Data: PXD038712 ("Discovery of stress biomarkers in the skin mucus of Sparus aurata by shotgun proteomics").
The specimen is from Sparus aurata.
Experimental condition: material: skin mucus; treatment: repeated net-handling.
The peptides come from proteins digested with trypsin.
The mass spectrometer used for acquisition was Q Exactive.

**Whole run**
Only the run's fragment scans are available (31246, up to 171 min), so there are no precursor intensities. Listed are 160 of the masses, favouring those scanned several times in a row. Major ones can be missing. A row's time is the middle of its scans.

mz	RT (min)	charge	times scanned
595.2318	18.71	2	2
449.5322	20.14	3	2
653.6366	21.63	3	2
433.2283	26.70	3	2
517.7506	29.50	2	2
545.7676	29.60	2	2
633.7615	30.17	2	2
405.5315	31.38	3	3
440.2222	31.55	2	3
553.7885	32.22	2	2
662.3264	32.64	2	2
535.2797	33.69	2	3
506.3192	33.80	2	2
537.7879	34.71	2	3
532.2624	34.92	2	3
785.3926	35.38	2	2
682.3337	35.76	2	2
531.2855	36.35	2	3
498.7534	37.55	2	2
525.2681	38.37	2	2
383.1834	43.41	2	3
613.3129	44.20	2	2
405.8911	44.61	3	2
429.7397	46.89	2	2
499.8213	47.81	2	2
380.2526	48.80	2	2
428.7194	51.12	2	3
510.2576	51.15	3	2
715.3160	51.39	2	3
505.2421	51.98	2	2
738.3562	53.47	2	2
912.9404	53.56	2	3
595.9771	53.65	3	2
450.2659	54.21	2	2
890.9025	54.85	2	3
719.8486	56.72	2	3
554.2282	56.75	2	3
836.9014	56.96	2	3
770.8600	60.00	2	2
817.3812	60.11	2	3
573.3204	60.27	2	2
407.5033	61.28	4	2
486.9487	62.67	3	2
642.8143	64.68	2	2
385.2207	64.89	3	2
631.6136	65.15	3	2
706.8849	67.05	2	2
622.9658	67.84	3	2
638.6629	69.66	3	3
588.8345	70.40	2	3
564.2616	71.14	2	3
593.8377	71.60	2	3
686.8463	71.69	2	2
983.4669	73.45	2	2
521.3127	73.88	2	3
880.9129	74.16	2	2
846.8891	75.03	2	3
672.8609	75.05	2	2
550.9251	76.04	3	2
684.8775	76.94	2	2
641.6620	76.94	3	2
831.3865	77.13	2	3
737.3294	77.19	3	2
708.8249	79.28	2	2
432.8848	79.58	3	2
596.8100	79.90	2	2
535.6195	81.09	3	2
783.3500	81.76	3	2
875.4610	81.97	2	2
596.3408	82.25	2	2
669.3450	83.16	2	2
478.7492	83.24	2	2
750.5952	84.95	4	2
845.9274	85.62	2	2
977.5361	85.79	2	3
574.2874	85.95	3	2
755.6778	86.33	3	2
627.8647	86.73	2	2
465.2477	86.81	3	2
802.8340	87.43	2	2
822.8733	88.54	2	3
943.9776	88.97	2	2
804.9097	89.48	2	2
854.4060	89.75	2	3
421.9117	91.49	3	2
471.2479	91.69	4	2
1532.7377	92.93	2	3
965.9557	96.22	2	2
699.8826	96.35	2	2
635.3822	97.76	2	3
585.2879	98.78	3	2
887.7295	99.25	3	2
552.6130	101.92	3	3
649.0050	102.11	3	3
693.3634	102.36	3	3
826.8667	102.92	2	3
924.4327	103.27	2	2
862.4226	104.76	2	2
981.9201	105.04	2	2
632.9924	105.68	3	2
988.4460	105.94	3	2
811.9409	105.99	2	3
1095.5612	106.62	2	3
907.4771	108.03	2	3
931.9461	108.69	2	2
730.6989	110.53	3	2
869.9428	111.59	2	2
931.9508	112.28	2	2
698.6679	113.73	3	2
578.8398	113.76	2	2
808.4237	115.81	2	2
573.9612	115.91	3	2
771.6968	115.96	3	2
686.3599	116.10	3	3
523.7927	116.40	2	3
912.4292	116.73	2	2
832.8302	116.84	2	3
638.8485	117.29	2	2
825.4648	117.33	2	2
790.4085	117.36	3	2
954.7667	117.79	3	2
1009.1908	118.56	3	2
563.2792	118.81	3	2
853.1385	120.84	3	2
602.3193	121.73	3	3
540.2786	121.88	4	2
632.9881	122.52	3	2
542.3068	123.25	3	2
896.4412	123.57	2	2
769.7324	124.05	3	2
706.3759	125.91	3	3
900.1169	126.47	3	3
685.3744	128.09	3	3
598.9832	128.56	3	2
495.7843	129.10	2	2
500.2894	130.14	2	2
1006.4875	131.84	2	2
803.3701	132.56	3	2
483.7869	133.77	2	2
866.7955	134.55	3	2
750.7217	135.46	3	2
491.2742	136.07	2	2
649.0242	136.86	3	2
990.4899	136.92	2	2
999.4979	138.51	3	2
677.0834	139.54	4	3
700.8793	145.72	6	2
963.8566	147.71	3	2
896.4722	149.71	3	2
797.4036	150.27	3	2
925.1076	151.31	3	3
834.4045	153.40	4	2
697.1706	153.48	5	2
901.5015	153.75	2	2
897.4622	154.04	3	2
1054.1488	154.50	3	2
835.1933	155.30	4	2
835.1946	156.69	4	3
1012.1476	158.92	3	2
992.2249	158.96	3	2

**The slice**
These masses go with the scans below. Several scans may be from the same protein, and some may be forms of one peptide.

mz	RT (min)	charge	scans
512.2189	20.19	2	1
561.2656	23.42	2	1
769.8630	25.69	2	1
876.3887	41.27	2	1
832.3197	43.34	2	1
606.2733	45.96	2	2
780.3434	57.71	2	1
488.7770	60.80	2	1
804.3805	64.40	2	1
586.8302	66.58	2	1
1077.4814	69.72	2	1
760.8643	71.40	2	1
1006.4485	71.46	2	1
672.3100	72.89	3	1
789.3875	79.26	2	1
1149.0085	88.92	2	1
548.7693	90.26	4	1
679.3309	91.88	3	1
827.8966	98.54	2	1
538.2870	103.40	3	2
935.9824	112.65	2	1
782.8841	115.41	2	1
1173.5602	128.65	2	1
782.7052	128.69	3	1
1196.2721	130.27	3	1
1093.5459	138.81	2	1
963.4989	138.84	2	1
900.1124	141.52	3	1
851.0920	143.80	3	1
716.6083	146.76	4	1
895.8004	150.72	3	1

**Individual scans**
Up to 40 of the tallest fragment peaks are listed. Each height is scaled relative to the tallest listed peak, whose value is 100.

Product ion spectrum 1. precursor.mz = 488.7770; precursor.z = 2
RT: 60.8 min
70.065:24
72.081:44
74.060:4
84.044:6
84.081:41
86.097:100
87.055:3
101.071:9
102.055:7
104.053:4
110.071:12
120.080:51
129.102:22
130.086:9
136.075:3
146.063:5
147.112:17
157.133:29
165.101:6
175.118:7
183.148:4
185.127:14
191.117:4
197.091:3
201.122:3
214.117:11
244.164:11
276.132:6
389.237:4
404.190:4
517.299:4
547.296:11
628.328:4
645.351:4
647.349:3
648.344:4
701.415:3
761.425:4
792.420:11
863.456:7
Possible peptides: {"LAFQQLEK": 0.99}
From: NACHT domain-containing protein (A0A671VLE3)
What each peak is:
* 86.10 = immonium L/I
* 120.08 = immonium F
* 84.08 = immonium K-17
* 157.13 = a_2
* 129.10 = y_1-18
* 147.11 = y_1
* 185.13 = b_2
* 792.42 = y_6
* 130.09 = y_1-17
* 101.07 = immonium Q
* 102.06 = immonium E
* 863.46 = y_7
* 276.13 = int. FQ
* 84.04 = immonium E-18
* 517.30 = y_4
* 389.24 = y_3
* 645.35 = y_5
* 628.33 = y_5-17
* 404.19 = int. FQQ

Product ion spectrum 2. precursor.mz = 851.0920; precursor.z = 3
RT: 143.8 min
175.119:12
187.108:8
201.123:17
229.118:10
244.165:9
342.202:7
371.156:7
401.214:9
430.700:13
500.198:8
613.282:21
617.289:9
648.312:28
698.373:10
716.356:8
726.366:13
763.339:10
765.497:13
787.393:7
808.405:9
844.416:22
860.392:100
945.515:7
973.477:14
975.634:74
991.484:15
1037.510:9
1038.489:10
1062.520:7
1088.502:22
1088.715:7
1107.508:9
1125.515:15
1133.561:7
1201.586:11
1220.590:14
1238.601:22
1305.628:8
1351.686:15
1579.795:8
Possible peptides: {"VANILRDDC(+57.02)TFLAAFGAVSEPER": 0.90}
From: Endoplasmic reticulum protein 44 (ERP44, A0A671UG09)
What each peak is:
* 844.42 = y_8
* 991.48 = y_9
* 973.48 = y_9-18
* 175.12 = y_1
* 401.21 = y_3
* 617.29 = y_5
* 716.36 = y_6
* 1305.63 = b_11
* 1062.52 = y_10
* 1133.56 = y_11
* 787.39 = y_7

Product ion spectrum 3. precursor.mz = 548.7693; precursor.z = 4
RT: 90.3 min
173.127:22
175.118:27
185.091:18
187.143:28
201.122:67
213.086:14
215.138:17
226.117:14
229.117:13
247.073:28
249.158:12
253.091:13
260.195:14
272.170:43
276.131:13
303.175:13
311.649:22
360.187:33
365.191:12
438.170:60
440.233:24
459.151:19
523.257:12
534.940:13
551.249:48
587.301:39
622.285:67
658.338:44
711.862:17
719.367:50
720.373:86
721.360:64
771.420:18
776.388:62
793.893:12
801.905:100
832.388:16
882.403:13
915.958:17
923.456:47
Possible peptides: {"ETMDIYGTREPQLAFHQR": 0.99}
From: 26S proteasome non-ATPase regulatory subunit 3 (PSMD3, A0A671WHM3)
What each peak is:
* 801.91 = y_13^2
* 720.37 = y_12^2
* 658.34 = y_5
* 587.30 = y_4
* 175.12 = y_1
* 440.23 = y_3
* 459.15 = b_4-18
* 771.42 = y_6
* 915.96 = y_15^2
* 711.86 = y_12-17^2
* 213.09 = b_2-18
* 534.94 = y_13^3
* 303.18 = y_2

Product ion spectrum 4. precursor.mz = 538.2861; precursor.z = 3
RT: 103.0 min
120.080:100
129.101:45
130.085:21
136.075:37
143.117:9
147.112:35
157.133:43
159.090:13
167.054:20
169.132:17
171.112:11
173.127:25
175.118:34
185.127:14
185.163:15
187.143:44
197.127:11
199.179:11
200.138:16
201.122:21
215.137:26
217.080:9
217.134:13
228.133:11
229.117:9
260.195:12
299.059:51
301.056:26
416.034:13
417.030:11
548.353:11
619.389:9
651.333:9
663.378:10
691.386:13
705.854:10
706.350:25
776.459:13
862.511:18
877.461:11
Possible peptides: {"ALQSENGHLDLFLR": 0.90}
From: NACHT domain-containing protein (A0A671VLE3)
What each peak is:
* 120.08 = immonium F
* 157.13 = a_2
* 175.12 = y_1
* 706.35 = y_12-17^2
* 185.13 = b_2
* 776.46 = y_6
* 548.35 = y_4
* 663.38 = y_5
* 705.85 = y_12-18^2

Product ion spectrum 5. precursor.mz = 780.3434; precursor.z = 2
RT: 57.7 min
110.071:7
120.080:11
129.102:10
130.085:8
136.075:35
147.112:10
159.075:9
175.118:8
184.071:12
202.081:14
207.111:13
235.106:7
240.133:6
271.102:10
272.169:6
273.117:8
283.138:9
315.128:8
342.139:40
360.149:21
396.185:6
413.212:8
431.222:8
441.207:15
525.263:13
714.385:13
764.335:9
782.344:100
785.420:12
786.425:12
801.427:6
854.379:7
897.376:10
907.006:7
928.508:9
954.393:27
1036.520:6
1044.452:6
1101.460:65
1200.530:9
Possible peptides: {"ASNSVFGDPC(+57.02)GGTYK": 0.99}
From: SUEL-type lectin domain-containing protein (LOC115584335, A0A671TZP2)
What each peak is:
* 782.34 = y_7
* 1101.46 = y_10
* 342.14 = b_4-18
* 136.08 = immonium Y
* 954.39 = y_9
* 360.15 = b_4
* 441.21 = b_5-18
* 202.08 = int. SN
* 525.26 = y_5
* 184.07 = int. SN-18
* 120.08 = immonium F
* 147.11 = y_1
* 129.10 = y_1-18
* 897.38 = y_8
* 159.08 = b_2
* 764.34 = y_7-18
* 1200.53 = y_11
* 273.12 = b_3
* 130.09 = y_1-17

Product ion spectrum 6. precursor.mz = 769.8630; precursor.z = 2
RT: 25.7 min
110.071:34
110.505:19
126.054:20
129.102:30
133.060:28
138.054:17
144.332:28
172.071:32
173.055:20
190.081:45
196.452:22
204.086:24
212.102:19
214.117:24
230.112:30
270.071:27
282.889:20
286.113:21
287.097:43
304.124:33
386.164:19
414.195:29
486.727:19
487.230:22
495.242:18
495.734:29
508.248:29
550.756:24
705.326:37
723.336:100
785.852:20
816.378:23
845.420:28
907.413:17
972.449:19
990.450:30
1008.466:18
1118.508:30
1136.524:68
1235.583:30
Possible peptides: {"AAIDHGGTPSTQVNGN": 0.99}
From: PHD finger protein 6 (PHF6, A0A671X141)
What each peak is:
* 723.34 = b_8
* 1136.52 = b_12
* 190.08 = y_2
* 287.10 = y_3-17
* 705.33 = b_8-18
* 110.07 = immonium H
* 304.12 = y_3
* 172.07 = y_2-18
* 230.11 = int. TQ
* 990.45 = b_11-18
* 1235.58 = b_13
* 1118.51 = b_12-18
* 414.20 = int. PSTQ
* 508.25 = b_5
* 495.73 = b_11-18^2
* 133.06 = y_1
* 214.12 = int. VN
* 816.38 = y_8
* 286.11 = y_3-18
* 173.06 = y_2-17
* 212.10 = int. TQ-18
* 386.16 = y_4-17
* 1008.47 = b_11
* 907.41 = b_10

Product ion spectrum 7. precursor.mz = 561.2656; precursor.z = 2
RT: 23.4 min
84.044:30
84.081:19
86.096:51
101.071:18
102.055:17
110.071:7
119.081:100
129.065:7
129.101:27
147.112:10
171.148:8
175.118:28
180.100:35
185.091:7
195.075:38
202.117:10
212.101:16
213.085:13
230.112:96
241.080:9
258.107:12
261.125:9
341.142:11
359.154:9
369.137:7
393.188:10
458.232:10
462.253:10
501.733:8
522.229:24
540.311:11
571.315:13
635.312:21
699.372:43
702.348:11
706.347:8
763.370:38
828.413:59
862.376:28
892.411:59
Possible peptides: {"TQEGALEM(+15.99)AR": 0.99}
From: Myg1 exonuclease (MYG1, A0A671Y9K1)
What each peak is:
* 230.11 = b_2
* 892.41 = y_8
* 828.41 = y_8-64
* 86.10 = immonium L/I
* 699.37 = y_7-64
* 763.37 = y_7
* 84.04 = immonium E-18
* 175.12 = y_1
* 522.23 = y_4
* 635.31 = y_5
* 101.07 = immonium Q
* 102.06 = immonium E
* 212.10 = b_2-18
* 571.32 = y_5-64
* 213.09 = b_2-17
* 258.11 = int. QE
* 341.14 = b_3-18
* 458.23 = y_4-64
* 393.19 = y_3
* 202.12 = a_2
* 359.15 = b_3
* 501.73 = y_9-18^2
* 706.35 = y_6
* 129.07 = int. GA

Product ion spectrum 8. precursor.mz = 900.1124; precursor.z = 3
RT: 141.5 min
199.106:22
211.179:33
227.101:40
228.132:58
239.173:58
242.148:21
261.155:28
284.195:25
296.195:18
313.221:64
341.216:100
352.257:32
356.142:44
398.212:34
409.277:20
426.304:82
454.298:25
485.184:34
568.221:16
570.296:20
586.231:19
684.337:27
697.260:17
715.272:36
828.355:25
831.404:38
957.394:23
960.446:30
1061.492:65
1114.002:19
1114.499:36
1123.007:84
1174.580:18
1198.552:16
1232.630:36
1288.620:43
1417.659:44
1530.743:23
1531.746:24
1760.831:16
Possible peptides: {"GLLGLPEEETELENLTEFNTAHNK": 0.99}
From: Nuclear inhibitor of protein phosphatase 1 (PPP1R8, A0A671WS03)
What each peak is:
* 341.22 = b_4
* 1123.01 = y_19^2
* 426.30 = a_5
* 1061.49 = y_9
* 313.22 = a_4
* 228.13 = int. NL
* 1417.66 = y_12
* 356.14 = int. PEE
* 1288.62 = y_11
* 227.10 = int. PE
* 831.40 = y_7
* 715.27 = int. PEEETE
* 1114.50 = y_19-17^2
* 485.18 = int. PEEE
* 398.21 = y_3
* 960.45 = y_8
* 261.16 = y_2
* 684.34 = y_6
* 454.30 = b_5
* 284.20 = b_3
* 1531.75 = y_13 iso1
* 1530.74 = y_13
* 199.11 = int. PE-28
* 570.30 = y_5
* 1114.00 = y_19-18^2
* 586.23 = int. PEEET
* 1174.58 = y_10
* 1760.83 = y_15

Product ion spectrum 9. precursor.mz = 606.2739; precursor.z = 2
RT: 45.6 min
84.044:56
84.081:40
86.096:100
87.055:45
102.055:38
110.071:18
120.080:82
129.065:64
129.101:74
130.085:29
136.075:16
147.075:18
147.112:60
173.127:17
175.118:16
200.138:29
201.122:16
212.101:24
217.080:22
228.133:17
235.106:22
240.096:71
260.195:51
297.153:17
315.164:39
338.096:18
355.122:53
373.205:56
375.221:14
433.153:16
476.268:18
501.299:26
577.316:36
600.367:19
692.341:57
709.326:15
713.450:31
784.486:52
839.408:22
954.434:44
Possible peptides: {"EQDFDTTDIK": 0.99}
From: adenosine kinase (ADK, A0A671YU26)
What each peak is:
* 86.10 = immonium L/I
* 120.08 = immonium F
* 129.10 = y_1-18
* 240.10 = b_2-18
* 147.11 = y_1
* 692.34 = y_6
* 84.04 = immonium E-18
* 355.12 = b_3-18
* 260.20 = y_2
* 954.43 = y_8
* 84.08 = immonium K-17
* 102.06 = a_1
* 577.32 = y_5
* 130.09 = y_1-17
* 217.08 = int. DT
* 839.41 = y_7
* 476.27 = y_4
* 433.15 = int. DTTD
* 375.22 = y_3
Likely interfering peptide: LSNLALVKPEK, 2+, precursor 606.37. Ions: b_2 201.12, b_3 315.16, y_3 373.21, y_4 501.30, y_5 600.37, y_6 713.45, y_7 784.49

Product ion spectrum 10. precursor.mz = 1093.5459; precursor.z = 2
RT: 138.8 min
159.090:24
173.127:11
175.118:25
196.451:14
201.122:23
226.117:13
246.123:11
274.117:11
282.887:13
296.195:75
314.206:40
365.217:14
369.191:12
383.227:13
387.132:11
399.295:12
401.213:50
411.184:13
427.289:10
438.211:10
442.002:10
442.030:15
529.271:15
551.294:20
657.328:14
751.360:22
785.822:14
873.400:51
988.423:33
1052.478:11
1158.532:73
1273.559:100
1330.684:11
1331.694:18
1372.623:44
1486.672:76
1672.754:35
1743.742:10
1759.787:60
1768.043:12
Possible peptides: {"LSLISWNVDGLDSEQQPER": 0.90}
From: Tyrosyl-DNA phosphodiesterase 2 (TDP2, A0A671Z057)
What each peak is:
* 1273.56 = y_11
* 1486.67 = y_13
* 296.20 = b_3-18
* 1158.53 = y_10
* 1759.79 = y_15
* 873.40 = y_7
* 401.21 = y_3
* 1372.62 = y_12
* 314.21 = b_3
* 1672.75 = y_14
* 988.42 = y_8
* 175.12 = y_1
* 159.09 = immonium W
* 201.12 = b_2
* 529.27 = y_4
* 657.33 = y_5
* 226.12 = int. QP
* 399.30 = a_4
* 274.12 = int. SW
* 173.13 = a_2
* 246.12 = int. SW-28
* 427.29 = b_4

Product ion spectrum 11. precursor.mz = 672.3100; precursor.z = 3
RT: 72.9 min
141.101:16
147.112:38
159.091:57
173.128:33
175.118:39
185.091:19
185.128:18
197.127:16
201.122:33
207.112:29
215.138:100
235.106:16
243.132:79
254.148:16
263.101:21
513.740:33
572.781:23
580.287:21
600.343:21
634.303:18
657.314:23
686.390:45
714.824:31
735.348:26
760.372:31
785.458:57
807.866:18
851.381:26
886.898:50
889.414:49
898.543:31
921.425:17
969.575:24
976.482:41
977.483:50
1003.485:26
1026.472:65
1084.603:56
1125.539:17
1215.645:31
Possible peptides: {"LEASWDSTVHEC(+57.02)PQLSR": 0.90}
From: Kinesin family member 13B (KIF13B, A0A671XLT9)
What each peak is:
* 215.14 = a_2
* 243.13 = b_2
* 1026.47 = y_8
* 159.09 = immonium W
* 886.90 = y_15^2
* 889.41 = y_7
* 175.12 = y_1
* 201.12 = int. TV
* 173.13 = int. TV-28
* 513.74 = y_8^2
* 714.82 = y_12^2
* 760.37 = y_6
* 851.38 = y_14^2
* 657.31 = y_11^2
* 600.34 = y_5
* 807.87 = y_13^2
* 1125.54 = y_9

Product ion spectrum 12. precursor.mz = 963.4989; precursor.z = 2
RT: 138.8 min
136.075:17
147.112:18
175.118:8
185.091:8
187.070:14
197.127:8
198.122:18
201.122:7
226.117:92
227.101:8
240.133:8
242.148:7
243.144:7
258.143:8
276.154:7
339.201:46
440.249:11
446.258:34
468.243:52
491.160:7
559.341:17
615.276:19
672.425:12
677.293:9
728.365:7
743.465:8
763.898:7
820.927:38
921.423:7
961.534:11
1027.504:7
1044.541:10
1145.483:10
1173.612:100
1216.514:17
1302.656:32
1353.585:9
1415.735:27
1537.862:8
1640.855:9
Possible peptides: {"EGVPQLEPDSMALIGLEK": 0.99}
From: Tyrosyl-DNA phosphodiesterase 2 (TDP2, A0A671Z057)
What each peak is:
* 1173.61 = y_11
* 226.12 = int. PQ
* 468.24 = int. PQLE
* 339.20 = int. PQL
* 820.93 = y_15^2
* 446.26 = y_4
* 1302.66 = y_12
* 1415.74 = y_13
* 615.28 = int. PDSMAL
* 198.12 = int. PQ-28
* 147.11 = y_1
* 559.34 = y_5
* 187.07 = b_2
* 672.43 = y_6
* 961.53 = y_9
* 1640.86 = y_15
* 258.14 = a_3
* 197.13 = int. VP
* 227.10 = int. EP
* 743.47 = y_7
* 242.15 = int. QL
* 276.15 = y_2
Likely interfering peptide: LSRPFNITDGPLLLHASTGMYSSQER, 3+, precursor 964.15. Ions: y_1 175.12, b_2 201.12, b_9 1044.54, y_10 1145.48, y_11 1216.51, y_12 1353.59, b_14 1537.86

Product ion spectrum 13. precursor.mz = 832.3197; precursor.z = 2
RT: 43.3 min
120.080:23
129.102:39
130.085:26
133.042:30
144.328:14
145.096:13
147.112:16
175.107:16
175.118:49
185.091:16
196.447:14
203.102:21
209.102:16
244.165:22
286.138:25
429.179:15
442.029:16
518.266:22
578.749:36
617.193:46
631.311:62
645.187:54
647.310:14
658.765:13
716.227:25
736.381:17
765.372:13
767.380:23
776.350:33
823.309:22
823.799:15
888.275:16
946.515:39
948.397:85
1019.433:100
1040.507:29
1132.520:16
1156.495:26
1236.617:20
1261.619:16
Possible peptides: {"C(+39.99)GFC(+57.02)HAGDEENQTR": 0.70}
From: PHD finger protein 6 (PHF6, A0A671X141), if the peptide is right
What each peak is:
* 1019.43 = y_9
* 948.40 = y_8
* 645.19 = b_5
* 175.12 = y_1
* 617.19 = a_5
* 578.75 = y_10^2
* 776.35 = y_6
* 133.04 = immonium C(cam)
* 1156.50 = y_10
* 716.23 = b_6
* 120.08 = immonium F
* 823.31 = p-18^2
* 518.27 = y_4
* 888.28 = b_8
* 209.10 = int. HA
* 823.80 = p-17^2
* 647.31 = y_5
* 658.77 = y_11^2

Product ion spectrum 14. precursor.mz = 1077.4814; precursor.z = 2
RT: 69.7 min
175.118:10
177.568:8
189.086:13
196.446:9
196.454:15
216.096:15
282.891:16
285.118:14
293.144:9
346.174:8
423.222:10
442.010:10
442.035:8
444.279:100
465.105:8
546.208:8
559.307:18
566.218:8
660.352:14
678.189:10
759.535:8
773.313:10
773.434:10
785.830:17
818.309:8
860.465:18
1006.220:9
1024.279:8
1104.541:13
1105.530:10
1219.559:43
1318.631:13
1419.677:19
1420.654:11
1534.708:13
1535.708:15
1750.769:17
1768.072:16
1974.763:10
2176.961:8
Possible peptides: {"TSSQSEDTVDEDSLTDPSLK": 0.99}
From: Oxysterol-binding protein (OSBP, A0A671WEX9)
What each peak is:
* 444.28 = y_4
* 1219.56 = y_11
* 1419.68 = y_13
* 860.47 = y_8
* 559.31 = y_5
* 1750.77 = y_16
* 216.10 = int. SQ
* 1535.71 = y_14 iso1
* 660.35 = y_6
* 1318.63 = y_12
* 189.09 = b_2
* 1104.54 = y_10
* 1534.71 = y_14
* 773.43 = y_7
* 818.31 = b_8-18

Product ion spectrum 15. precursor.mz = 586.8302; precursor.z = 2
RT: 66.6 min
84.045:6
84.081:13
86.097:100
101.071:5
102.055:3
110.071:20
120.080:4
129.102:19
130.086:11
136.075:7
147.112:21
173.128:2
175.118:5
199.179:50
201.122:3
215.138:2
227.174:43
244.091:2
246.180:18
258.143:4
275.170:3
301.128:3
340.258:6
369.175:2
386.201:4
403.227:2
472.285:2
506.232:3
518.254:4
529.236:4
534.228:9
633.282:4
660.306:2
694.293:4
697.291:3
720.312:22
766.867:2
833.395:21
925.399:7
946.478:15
Possible peptides: {"LLILSDDQQK": 0.99}
From: NACHT domain-containing protein (A0A671VLE3)
What each peak is:
* 86.10 = immonium L/I
* 199.18 = a_2
* 227.17 = b_2
* 720.31 = y_6
* 833.40 = y_7
* 147.11 = y_1
* 129.10 = y_1-18
* 946.48 = y_8
* 84.08 = immonium K-17
* 130.09 = y_1-17
* 340.26 = b_3
* 84.05 = immonium Q-17
* 101.07 = immonium Q
* 518.25 = y_4
* 386.20 = y_3-17
* 258.14 = y_2-17
* 633.28 = y_5
* 201.12 = int. LS
* 275.17 = y_2
* 244.09 = int. DQ
* 173.13 = int. LS-28
* 403.23 = y_3

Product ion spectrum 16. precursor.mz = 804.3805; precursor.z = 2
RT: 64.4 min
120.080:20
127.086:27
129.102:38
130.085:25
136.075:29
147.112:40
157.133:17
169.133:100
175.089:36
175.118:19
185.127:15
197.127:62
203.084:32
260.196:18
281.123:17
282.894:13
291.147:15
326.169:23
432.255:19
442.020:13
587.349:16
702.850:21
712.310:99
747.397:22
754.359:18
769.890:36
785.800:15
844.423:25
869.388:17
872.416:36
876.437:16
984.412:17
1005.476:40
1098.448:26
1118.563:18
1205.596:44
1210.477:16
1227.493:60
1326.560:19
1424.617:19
Possible peptides: {"IAPVENDDSYDELK": 0.90}
From: Proteasome activator subunit 4 (PSME4, A0A671Y2J5)
What each peak is:
* 712.31 = y_12^2
* 1227.49 = y_10
* 147.11 = y_1
* 129.10 = y_1-18
* 136.08 = immonium Y
* 1098.45 = y_9
* 130.09 = y_1-17
* 326.17 = int. PVE
* 1326.56 = y_11
* 754.36 = y_6
* 260.20 = y_2
* 984.41 = y_8
* 157.13 = a_2
* 869.39 = y_7
* 1210.48 = y_10-17
* 185.13 = b_2

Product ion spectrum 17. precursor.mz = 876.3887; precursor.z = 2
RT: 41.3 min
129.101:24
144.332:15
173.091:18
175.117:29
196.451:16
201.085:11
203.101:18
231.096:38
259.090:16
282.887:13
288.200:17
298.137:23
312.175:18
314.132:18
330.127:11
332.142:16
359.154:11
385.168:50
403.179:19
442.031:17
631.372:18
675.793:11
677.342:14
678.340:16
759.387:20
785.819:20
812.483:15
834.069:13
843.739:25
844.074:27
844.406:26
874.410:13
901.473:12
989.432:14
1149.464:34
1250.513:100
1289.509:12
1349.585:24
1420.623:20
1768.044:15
Possible peptides: {"TETAVTC(+57.02)DDSFNVHR": 0.99}
From: SUEL-type lectin domain-containing protein (LOC115584335, A0A671TZP2)
What each peak is:
* 1250.51 = y_10
* 385.17 = b_4-18
* 231.10 = b_2
* 1149.46 = y_9
* 175.12 = y_1
* 1349.59 = y_11
* 759.39 = y_6
* 1420.62 = y_12
* 403.18 = b_4
* 314.13 = b_3-18
* 312.18 = y_2
* 203.10 = a_2
* 173.09 = int. TA
* 332.14 = b_3
* 989.43 = y_8
* 874.41 = y_7

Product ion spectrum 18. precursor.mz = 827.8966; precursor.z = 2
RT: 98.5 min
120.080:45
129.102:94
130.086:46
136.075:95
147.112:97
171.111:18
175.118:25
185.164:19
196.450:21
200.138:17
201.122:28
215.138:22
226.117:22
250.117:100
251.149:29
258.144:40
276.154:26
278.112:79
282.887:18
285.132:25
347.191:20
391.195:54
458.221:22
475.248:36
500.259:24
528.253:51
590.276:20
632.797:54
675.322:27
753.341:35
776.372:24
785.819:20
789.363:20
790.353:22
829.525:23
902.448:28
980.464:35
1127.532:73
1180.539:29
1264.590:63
Possible peptides: {"NYLHFNLYDQAEK": 0.99}
From: 26S proteasome non-ATPase regulatory subunit 3 (PSMD3, A0A671WHM3)
What each peak is:
* 250.12 = a_2
* 147.11 = y_1
* 136.08 = immonium Y
* 129.10 = y_1-18
* 278.11 = b_2
* 1127.53 = y_9
* 1264.59 = y_10
* 632.80 = y_10^2
* 391.20 = b_3
* 528.25 = b_4
* 130.09 = y_1-17
* 120.08 = immonium F
* 258.14 = y_2-18
* 475.25 = y_4
* 753.34 = y_6
* 980.46 = y_8
* 1180.54 = b_9
* 251.15 = int. LH
* 902.45 = b_7
* 675.32 = b_5
* 276.15 = y_2
* 285.13 = int. HF
* 500.26 = a_4
* 458.22 = y_4-17
* 590.28 = y_5
* 347.19 = y_3
* 789.36 = b_6

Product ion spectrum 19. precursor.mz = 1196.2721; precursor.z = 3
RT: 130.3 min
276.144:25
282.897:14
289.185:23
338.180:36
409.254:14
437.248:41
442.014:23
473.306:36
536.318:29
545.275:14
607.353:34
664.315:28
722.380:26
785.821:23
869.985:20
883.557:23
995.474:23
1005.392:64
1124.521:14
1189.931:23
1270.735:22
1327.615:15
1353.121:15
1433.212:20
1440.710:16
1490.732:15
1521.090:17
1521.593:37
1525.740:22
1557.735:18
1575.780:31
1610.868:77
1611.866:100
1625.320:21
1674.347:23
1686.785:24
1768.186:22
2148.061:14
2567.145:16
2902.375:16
Possible peptides: {"HTVVVADTGDFNAIDEYKPQDATTNPSLILAAAK selected as M+1": 0.80}
From: Transaldolase (TALDO1, A0A671TRA6), if the peptide is right
What each peak is:
* 1611.87 = y_16 iso1
* 1610.87 = y_16
* 437.25 = b_4
* 338.18 = b_3
* 473.31 = y_5
* 607.35 = b_6
* 536.32 = b_5
* 664.32 = b_13^2
* 722.38 = b_7
* 995.47 = b_10
* 1189.93 = p-18^3
* 883.56 = y_9
* 1674.35 = y_32^2
* 289.19 = y_3
* 1525.74 = y_29^2
* 1270.74 = y_13
* 869.99 = y_17^2
* 1440.71 = b_14
* 1327.62 = b_13
* 409.25 = a_4

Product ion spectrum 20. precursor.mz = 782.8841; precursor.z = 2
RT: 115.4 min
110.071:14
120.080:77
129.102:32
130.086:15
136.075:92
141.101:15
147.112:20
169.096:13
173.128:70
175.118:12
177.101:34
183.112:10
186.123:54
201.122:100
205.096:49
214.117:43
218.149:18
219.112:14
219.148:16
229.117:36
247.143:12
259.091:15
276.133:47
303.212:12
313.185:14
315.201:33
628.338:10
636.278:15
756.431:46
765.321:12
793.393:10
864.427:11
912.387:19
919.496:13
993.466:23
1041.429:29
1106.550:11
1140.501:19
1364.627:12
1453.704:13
Possible peptides: {"TVEEIEAFMAEPAK": 0.99}
From: Xaa-Pro dipeptidase (PEPD, A0A671XC45)
What each peak is:
* 201.12 = b_2
* 120.08 = immonium F
* 173.13 = a_2
* 315.20 = y_3
* 129.10 = y_1-18
* 993.47 = y_9
* 147.11 = y_1
* 218.15 = y_2
* 130.09 = y_1-17
* 1364.63 = y_12
* 1106.55 = y_10
* 864.43 = y_8
* 183.11 = b_2-18
* 793.39 = y_7

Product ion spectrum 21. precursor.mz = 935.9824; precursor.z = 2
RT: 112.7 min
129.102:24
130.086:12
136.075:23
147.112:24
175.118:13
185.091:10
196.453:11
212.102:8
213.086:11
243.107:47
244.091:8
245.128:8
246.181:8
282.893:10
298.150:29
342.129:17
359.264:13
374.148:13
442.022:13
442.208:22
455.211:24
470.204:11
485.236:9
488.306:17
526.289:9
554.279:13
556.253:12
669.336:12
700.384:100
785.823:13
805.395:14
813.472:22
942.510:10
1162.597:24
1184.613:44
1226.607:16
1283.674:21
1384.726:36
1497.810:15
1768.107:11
Possible peptides: {"AGNMLTVNQEIPDELVK": 0.99}
From: Zgc:174917 (zgc:174917, A0A671WG70)
What each peak is:
* 700.38 = y_6
* 243.11 = b_3
* 1184.61 = y_10
* 1384.73 = y_12
* 129.10 = y_1-18
* 147.11 = y_1
* 455.21 = int. EIPD
* 813.47 = y_7
* 1283.67 = y_11
* 342.13 = int. PDE
* 488.31 = y_4
* 1497.81 = y_13
* 374.15 = b_4
* 554.28 = int. PDELV
* 359.26 = y_3
* 669.34 = b_7-18
* 130.09 = y_1-17
* 213.09 = int. PD
* 470.20 = b_5-17
* 942.51 = y_8
* 185.09 = int. PD-28
* 485.24 = int. NQEI
* 246.18 = y_2

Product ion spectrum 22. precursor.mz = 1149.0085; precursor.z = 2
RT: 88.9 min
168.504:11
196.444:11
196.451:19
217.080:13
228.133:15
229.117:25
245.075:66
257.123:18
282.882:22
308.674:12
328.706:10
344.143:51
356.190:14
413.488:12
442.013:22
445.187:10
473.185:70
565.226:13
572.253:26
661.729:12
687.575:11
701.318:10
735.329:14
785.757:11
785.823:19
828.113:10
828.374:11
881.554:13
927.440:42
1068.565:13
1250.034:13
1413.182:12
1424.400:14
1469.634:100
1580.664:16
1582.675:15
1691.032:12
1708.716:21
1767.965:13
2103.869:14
Possible peptides: {"DEVEVQQPDESNPYEEVYK": 0.90}
From: N(6)-adenosine-methyltransferase non-catalytic subunit METTL14 (METTL14, A0A671X1X9)
What each peak is:
* 1469.63 = y_12
* 473.19 = b_4
* 245.08 = b_2
* 344.14 = b_3
* 927.44 = y_7
* 572.25 = b_5
* 229.12 = int. EV
* 1708.72 = y_14-17
* 257.12 = int. QQ
* 1580.66 = y_13-17
* 228.13 = int. VQ
* 356.19 = int. VQQ
* 217.08 = a_2
* 828.37 = b_7
* 445.19 = a_4

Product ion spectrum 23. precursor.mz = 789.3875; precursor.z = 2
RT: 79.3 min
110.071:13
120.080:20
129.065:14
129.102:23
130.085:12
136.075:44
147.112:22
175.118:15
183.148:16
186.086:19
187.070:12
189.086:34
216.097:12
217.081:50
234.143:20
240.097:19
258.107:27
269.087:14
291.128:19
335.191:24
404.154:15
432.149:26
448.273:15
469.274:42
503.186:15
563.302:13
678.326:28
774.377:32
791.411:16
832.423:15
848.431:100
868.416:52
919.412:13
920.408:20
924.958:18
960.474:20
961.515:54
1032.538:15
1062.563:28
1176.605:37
Possible peptides: {"SEGQNTLGLDDLTSK": 0.99}
From: Nuclear inhibitor of protein phosphatase 1 (PPP1R8, A0A671WS03)
What each peak is:
* 848.43 = y_8
* 961.52 = y_9
* 217.08 = b_2
* 1176.61 = y_11
* 189.09 = a_2
* 774.38 = y_7-17
* 1062.56 = y_10
* 678.33 = y_6
* 335.19 = y_3
* 129.10 = y_1-18
* 147.11 = y_1
* 234.14 = y_2
* 186.09 = int. GQ
* 791.41 = y_7
* 448.27 = y_4
* 563.30 = y_5
* 216.10 = int. NT
* 187.07 = int. EG
* 130.09 = y_1-17

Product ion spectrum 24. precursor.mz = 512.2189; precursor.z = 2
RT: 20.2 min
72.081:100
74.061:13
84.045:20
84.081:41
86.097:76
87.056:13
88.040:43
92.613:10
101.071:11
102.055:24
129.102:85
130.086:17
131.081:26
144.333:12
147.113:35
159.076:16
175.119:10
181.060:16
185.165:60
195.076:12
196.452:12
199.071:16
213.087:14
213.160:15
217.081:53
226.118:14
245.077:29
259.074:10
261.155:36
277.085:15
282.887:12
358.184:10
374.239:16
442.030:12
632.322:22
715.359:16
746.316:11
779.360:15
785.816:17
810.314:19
Possible peptides: {"DEM(+15.99)EELNK": 0.99}
From: Leucine rich repeat containing 47 (LRRC47, A0A671U3E4)
What each peak is:
* 129.10 = y_1-18
* 86.10 = immonium L/I
* 217.08 = a_2
* 88.04 = a_1
* 84.08 = immonium K-17
* 261.16 = y_2
* 147.11 = y_1
* 245.08 = b_2
* 102.06 = immonium E
* 632.32 = y_5
* 84.05 = immonium E-18
* 130.09 = y_1-17
* 374.24 = y_3
* 715.36 = y_6-64
* 779.36 = y_6
* 87.06 = immonium N

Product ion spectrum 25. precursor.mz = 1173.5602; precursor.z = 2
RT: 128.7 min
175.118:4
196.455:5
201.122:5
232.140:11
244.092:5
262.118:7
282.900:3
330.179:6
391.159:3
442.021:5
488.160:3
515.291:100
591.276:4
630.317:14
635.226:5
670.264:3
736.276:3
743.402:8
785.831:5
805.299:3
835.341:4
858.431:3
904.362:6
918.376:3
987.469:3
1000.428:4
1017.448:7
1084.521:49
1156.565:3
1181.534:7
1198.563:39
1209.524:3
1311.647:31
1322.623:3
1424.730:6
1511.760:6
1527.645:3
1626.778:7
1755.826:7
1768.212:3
Possible peptides: {"VTFNEEDSIINPEDIDPSVGR": 0.99}
From: Nuclear inhibitor of protein phosphatase 1 (PPP1R8, A0A671WS03)
What each peak is:
* 515.29 = y_5
* 1084.52 = y_10
* 1198.56 = y_11
* 1311.65 = y_12
* 630.32 = y_6
* 232.14 = y_2
* 743.40 = y_7
* 1017.45 = b_9-18
* 1181.53 = y_11-17
* 1626.78 = y_15
* 1755.83 = y_16
* 262.12 = int. FN
* 1424.73 = y_13
* 1511.76 = y_14
* 330.18 = b_3-18
* 904.36 = b_8-18
* 244.09 = int. NE
* 201.12 = b_2
* 175.12 = y_1
* 835.34 = b_7
* 591.28 = b_5
* 488.16 = int. NEED
* 858.43 = y_8
* 987.47 = y_9
* 391.16 = int. FNE

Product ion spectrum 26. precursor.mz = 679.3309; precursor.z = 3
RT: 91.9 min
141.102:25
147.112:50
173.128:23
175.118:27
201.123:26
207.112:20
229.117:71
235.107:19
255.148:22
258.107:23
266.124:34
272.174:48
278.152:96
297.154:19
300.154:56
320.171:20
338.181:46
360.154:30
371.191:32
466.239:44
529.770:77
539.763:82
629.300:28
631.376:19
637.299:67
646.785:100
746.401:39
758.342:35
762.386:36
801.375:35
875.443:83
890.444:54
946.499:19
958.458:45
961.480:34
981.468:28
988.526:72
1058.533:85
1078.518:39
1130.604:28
Possible peptides: {"SLHQYTLDPSEKPFDMK": 0.99}
From: Coatomer subunit gamma (COPG2, A0A671Z1E9)
What each peak is:
* 278.15 = y_2
* 539.76 = y_9^2
* 637.30 = y_5
* 147.11 = y_1
* 338.18 = b_3
* 958.46 = b_8
* 466.24 = b_4
* 1078.52 = y_9
* 360.15 = int. PFD
* 629.30 = b_5
* 981.47 = y_8
* 201.12 = b_2
* 173.13 = a_2
* 320.17 = b_3-18
Likely interfering peptide: WLPAGAGPQAFSR, 2+, precursor 679.36. Ions: y_1 175.12, y_7 762.39, y_9 890.44, y_10 961.48, y_11 1058.53

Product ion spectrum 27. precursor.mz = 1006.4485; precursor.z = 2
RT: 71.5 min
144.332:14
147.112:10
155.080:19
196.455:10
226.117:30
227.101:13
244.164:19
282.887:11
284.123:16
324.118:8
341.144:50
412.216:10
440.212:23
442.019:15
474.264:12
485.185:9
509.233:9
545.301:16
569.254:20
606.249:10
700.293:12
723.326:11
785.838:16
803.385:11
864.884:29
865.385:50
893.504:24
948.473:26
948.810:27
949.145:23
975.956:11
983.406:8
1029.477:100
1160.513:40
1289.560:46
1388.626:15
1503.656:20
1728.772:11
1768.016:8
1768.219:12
Possible peptides: {"GPEPQDVEMPEEEAANAAK": 0.99}
From: 26S proteasome non-ATPase regulatory subunit 3 (PSMD3, A0A671WHM3)
What each peak is:
* 1029.48 = y_10
* 865.39 = y_16^2 iso1
* 341.14 = int. PQD
* 1289.56 = y_12
* 1160.51 = y_11
* 226.12 = int. PQ
* 864.88 = y_16^2
* 440.21 = int. PQDV
* 1503.66 = y_14
* 569.25 = int. PQDVE
* 155.08 = b_2
* 545.30 = y_6
* 284.12 = b_3
* 1388.63 = y_13
* 227.10 = int. PE
* 474.26 = y_5
* 700.29 = int. PQDVEM
* 1728.77 = y_16
* 803.39 = y_8
* 723.33 = b_7
* 147.11 = y_1
* 606.25 = b_6-18
* 485.19 = int. PEEE
* 509.23 = b_5
* 983.41 = b_9

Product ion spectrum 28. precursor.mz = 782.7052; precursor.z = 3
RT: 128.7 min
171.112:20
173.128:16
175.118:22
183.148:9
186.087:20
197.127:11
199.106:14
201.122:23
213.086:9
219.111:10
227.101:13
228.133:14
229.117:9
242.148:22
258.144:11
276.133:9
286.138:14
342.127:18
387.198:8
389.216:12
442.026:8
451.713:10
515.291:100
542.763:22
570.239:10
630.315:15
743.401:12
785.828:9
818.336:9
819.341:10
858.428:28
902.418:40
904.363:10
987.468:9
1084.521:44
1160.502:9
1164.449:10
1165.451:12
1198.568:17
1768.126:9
The same neutral mass as scan 25, at another charge and at about the same time. Shared peaks include scan 25's y_1, y_5, y_6, y_7, y_8, y_9, y_10 and y_11.
Possible peptides: {"VTFNEEDSIINPEDIDPSVGR": 0.90}
From: Nuclear inhibitor of protein phosphatase 1 (PPP1R8, A0A671WS03)
What each peak is:
* 515.29 = y_5
* 1084.52 = y_10
* 858.43 = y_8
* 201.12 = b_2
* 175.12 = y_1
* 542.76 = y_10^2
* 342.13 = int. PED
* 1198.57 = y_11
* 173.13 = a_2
* 630.32 = y_6
* 199.11 = int. PE-28
* 228.13 = int. IN
* 227.10 = int. PE
* 743.40 = y_7
* 904.36 = b_8-18
* 570.24 = int. PEDID
* 987.47 = y_9
* 229.12 = int. DI
* 213.09 = int. DP

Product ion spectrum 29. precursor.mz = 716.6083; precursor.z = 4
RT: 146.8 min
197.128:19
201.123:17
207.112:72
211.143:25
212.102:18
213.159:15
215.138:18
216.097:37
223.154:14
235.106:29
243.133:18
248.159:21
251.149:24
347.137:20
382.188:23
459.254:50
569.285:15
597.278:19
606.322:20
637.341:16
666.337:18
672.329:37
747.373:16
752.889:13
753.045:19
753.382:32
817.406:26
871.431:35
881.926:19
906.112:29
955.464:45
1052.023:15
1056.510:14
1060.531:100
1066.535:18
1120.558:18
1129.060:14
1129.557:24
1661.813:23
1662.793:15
Possible peptides: {"FSQMLHPIFEEASNIVREEFPNTK": 0.90}
From: Endoplasmic reticulum protein 44 (ERP44, A0A671UG09)
What each peak is:
* 1060.53 = y_18^2
* 207.11 = a_2
* 459.25 = y_4
* 955.46 = y_16^2
* 216.10 = int. SQ
* 753.38 = y_19^3 iso1
* 906.11 = y_23^3
* 235.11 = b_2
* 817.41 = y_14^2
* 211.14 = int. PI
* 251.15 = int. LH
* 1129.56 = y_19^2 iso1
* 382.19 = int. MLH
* 248.16 = y_2
* 347.14 = int. SQM
* 606.32 = y_5
* 881.93 = y_15^2
* 753.05 = y_19^3
* 212.10 = int. PN
* 1052.02 = y_18-17^2
* 213.16 = int. IV
* 1129.06 = y_19^2
* 1056.51 = b_18-17^2
* 223.15 = int. LH-28
* 752.89 = y_13^2

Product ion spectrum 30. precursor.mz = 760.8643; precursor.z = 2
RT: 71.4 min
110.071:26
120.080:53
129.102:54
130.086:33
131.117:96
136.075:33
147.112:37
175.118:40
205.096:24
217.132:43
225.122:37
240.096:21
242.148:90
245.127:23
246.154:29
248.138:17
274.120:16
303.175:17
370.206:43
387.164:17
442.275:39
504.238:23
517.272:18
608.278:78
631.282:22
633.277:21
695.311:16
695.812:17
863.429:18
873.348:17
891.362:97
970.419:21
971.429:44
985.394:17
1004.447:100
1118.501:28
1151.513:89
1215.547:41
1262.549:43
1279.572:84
Possible peptides: {"LQQFLEEEEEAR": 0.99}
From: Uncharacterized protein (A0A671W979)
What each peak is:
* 1004.45 = y_8
* 891.36 = y_7
* 242.15 = b_2
* 1151.51 = y_9
* 1279.57 = y_10
* 120.08 = immonium F
* 1262.55 = y_10-17
* 370.21 = b_3
* 175.12 = y_1
* 225.12 = b_2-17
* 246.15 = y_2
* 504.24 = y_4
* 631.28 = y_10-18^2
* 633.28 = y_5
* 517.27 = b_4
* 873.35 = y_7-18
* 695.81 = y_11-18^2 iso1
* 695.31 = y_11-18^2

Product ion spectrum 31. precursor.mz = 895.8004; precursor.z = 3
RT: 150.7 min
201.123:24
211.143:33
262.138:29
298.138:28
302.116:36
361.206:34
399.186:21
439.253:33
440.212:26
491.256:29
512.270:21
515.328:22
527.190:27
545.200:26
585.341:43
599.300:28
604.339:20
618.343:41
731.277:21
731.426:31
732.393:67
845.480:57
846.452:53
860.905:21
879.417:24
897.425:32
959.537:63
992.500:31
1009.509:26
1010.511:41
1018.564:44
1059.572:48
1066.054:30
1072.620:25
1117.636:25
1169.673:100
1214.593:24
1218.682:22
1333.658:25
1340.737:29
Possible peptides: {"TPAELSPNSLFGMGNPLLDISAVVDK": 0.99}
From: adenosine kinase (ADK, A0A671YU26)
What each peak is:
* 1169.67 = y_11
* 959.54 = y_9
* 846.45 = y_8
* 585.34 = y_11^2
* 1010.51 = b_10
* 618.34 = y_6
* 361.21 = y_3
* 439.25 = int. PLLD
* 211.14 = int. PL
* 897.43 = b_9
* 731.43 = y_7
* 992.50 = b_10-18
* 262.14 = y_2
* 1340.74 = y_13
* 298.14 = int. PAE
* 599.30 = b_6
* 1072.62 = y_10
* 201.12 = int. LS
* 1214.59 = b_12
* 879.42 = b_9-18
* 399.19 = b_4
* 512.27 = b_5

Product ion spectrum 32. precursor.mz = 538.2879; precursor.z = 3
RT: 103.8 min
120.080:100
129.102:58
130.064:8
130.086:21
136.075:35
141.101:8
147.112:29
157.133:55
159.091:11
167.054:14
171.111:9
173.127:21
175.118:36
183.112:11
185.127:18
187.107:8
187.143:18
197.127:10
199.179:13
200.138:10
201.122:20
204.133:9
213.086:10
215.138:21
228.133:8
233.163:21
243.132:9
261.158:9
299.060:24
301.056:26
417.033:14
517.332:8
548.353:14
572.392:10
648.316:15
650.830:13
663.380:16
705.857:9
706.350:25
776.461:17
Same precursor as scan 4. The peaks in common include that scan's b_2, y_1, y_4, y_5 and y_6.
Possible peptides: {"ALQSENGHLDLFLR": 0.90}
From: NACHT domain-containing protein (A0A671VLE3)
What each peak is:
* 120.08 = immonium F
* 157.13 = a_2
* 175.12 = y_1
* 706.35 = y_12-17^2
* 185.13 = b_2
* 776.46 = y_6
* 663.38 = y_5
* 548.35 = y_4
* 650.83 = y_11^2
* 705.86 = y_12-18^2

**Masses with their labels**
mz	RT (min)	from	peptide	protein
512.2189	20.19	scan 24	DEM(+15.99)EELNK	LRRC47
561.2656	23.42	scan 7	TQEGALEM(+15.99)AR	MYG1
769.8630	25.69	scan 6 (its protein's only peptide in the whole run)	AAIDHGGTPSTQVNGN	PHF6 (rests on one peptide)
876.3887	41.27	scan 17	TETAVTC(+57.02)DDSFNVHR	SUEL-type lectin domain-containing protein (A0A671TZP2)
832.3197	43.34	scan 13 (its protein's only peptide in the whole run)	C(+39.99)GFC(+57.02)HAGDEENQTR (uncertain)	PHF6, if the peptide is right (rests on one peptide)
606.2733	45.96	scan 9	EQDFDTTDIK	ADK
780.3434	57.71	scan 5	ASNSVFGDPC(+57.02)GGTYK	SUEL-type lectin domain-containing protein (A0A671TZP2)
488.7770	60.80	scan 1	LAFQQLEK	NACHT domain-containing protein (A0A671VLE3)
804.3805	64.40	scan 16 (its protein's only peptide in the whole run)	IAPVENDDSYDELK	PSME4 (rests on one peptide)
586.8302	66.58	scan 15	LLILSDDQQK	NACHT domain-containing protein (A0A671VLE3)
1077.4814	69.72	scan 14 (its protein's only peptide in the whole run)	TSSQSEDTVDEDSLTDPSLK	OSBP (rests on one peptide)
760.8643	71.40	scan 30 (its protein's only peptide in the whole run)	LQQFLEEEEEAR	Uncharacterized protein (A0A671W979) (rests on one peptide)
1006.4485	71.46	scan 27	GPEPQDVEMPEEEAANAAK	PSMD3
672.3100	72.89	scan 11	LEASWDSTVHEC(+57.02)PQLSR	KIF13B
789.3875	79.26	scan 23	SEGQNTLGLDDLTSK	PPP1R8
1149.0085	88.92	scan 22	DEVEVQQPDESNPYEEVYK	METTL14
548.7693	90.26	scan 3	ETMDIYGTREPQLAFHQR	PSMD3
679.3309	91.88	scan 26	SLHQYTLDPSEKPFDMK	COPG2
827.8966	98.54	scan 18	NYLHFNLYDQAEK	PSMD3
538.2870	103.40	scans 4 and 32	ALQSENGHLDLFLR	NACHT domain-containing protein (A0A671VLE3)
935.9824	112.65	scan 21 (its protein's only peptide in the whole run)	AGNMLTVNQEIPDELVK	Zgc:174917 (A0A671WG70) (rests on one peptide)
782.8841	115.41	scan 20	TVEEIEAFMAEPAK	PEPD
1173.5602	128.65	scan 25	VTFNEEDSIINPEDIDPSVGR	PPP1R8
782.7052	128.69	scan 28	VTFNEEDSIINPEDIDPSVGR	PPP1R8
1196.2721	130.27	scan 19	HTVVVADTGDFNAIDEYKPQDATTNPSLILAAAK selected as M+1 (uncertain)	TALDO1, if the peptide is right
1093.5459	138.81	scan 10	LSLISWNVDGLDSEQQPER	TDP2
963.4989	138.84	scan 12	EGVPQLEPDSMALIGLEK	TDP2
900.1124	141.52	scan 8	GLLGLPEEETELENLTEFNTAHNK	PPP1R8
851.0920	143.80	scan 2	VANILRDDC(+57.02)TFLAAFGAVSEPER	ERP44
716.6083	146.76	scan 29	FSQMLHPIFEEASNIVREEFPNTK	ERP44
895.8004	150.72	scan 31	TPAELSPNSLFGMGNPLLDISAVVDK	ADK

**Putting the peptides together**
- Scans 1, 4, 15 and 32: 3 peptides of NACHT domain-containing protein (A0A671VLE3). These scans cover residues 525-532, 626-639 and 974-983 of its 994 residues.
- Scans 2 and 29: 2 peptides of Endoplasmic reticulum protein 44 (ERP44, A0A671UG09). These scans cover residues 61-84 and 182-204 of its 410 residues.
- Scans 3, 18 and 27: 3 peptides of 26S proteasome non-ATPase regulatory subunit 3 (PSMD3, A0A671WHM3). These scans cover residues 28-46, 242-254 and 447-464 of its 519 residues.
- Scans 5 and 17: 2 peptides of SUEL-type lectin domain-containing protein (LOC115584335, A0A671TZP2). These scans cover residues 26-40 and 196-210 of its 232 residues.
- Scans 8, 23, 25 and 28: 3 peptides of Nuclear inhibitor of protein phosphatase 1 (PPP1R8, A0A671WS03). These scans cover residues 151-174, 200-220 and 237-251 of its 350 residues.
- Scans 9 and 31: 2 peptides of adenosine kinase (ADK, A0A671YU26). These scans cover residues 26-51 and 259-268 of its 405 residues.
- Scans 10 and 12: 2 peptides of Tyrosyl-DNA phosphodiesterase 2 (TDP2, A0A671Z057). These scans cover residues 25-43 and 234-251 of its 271 residues.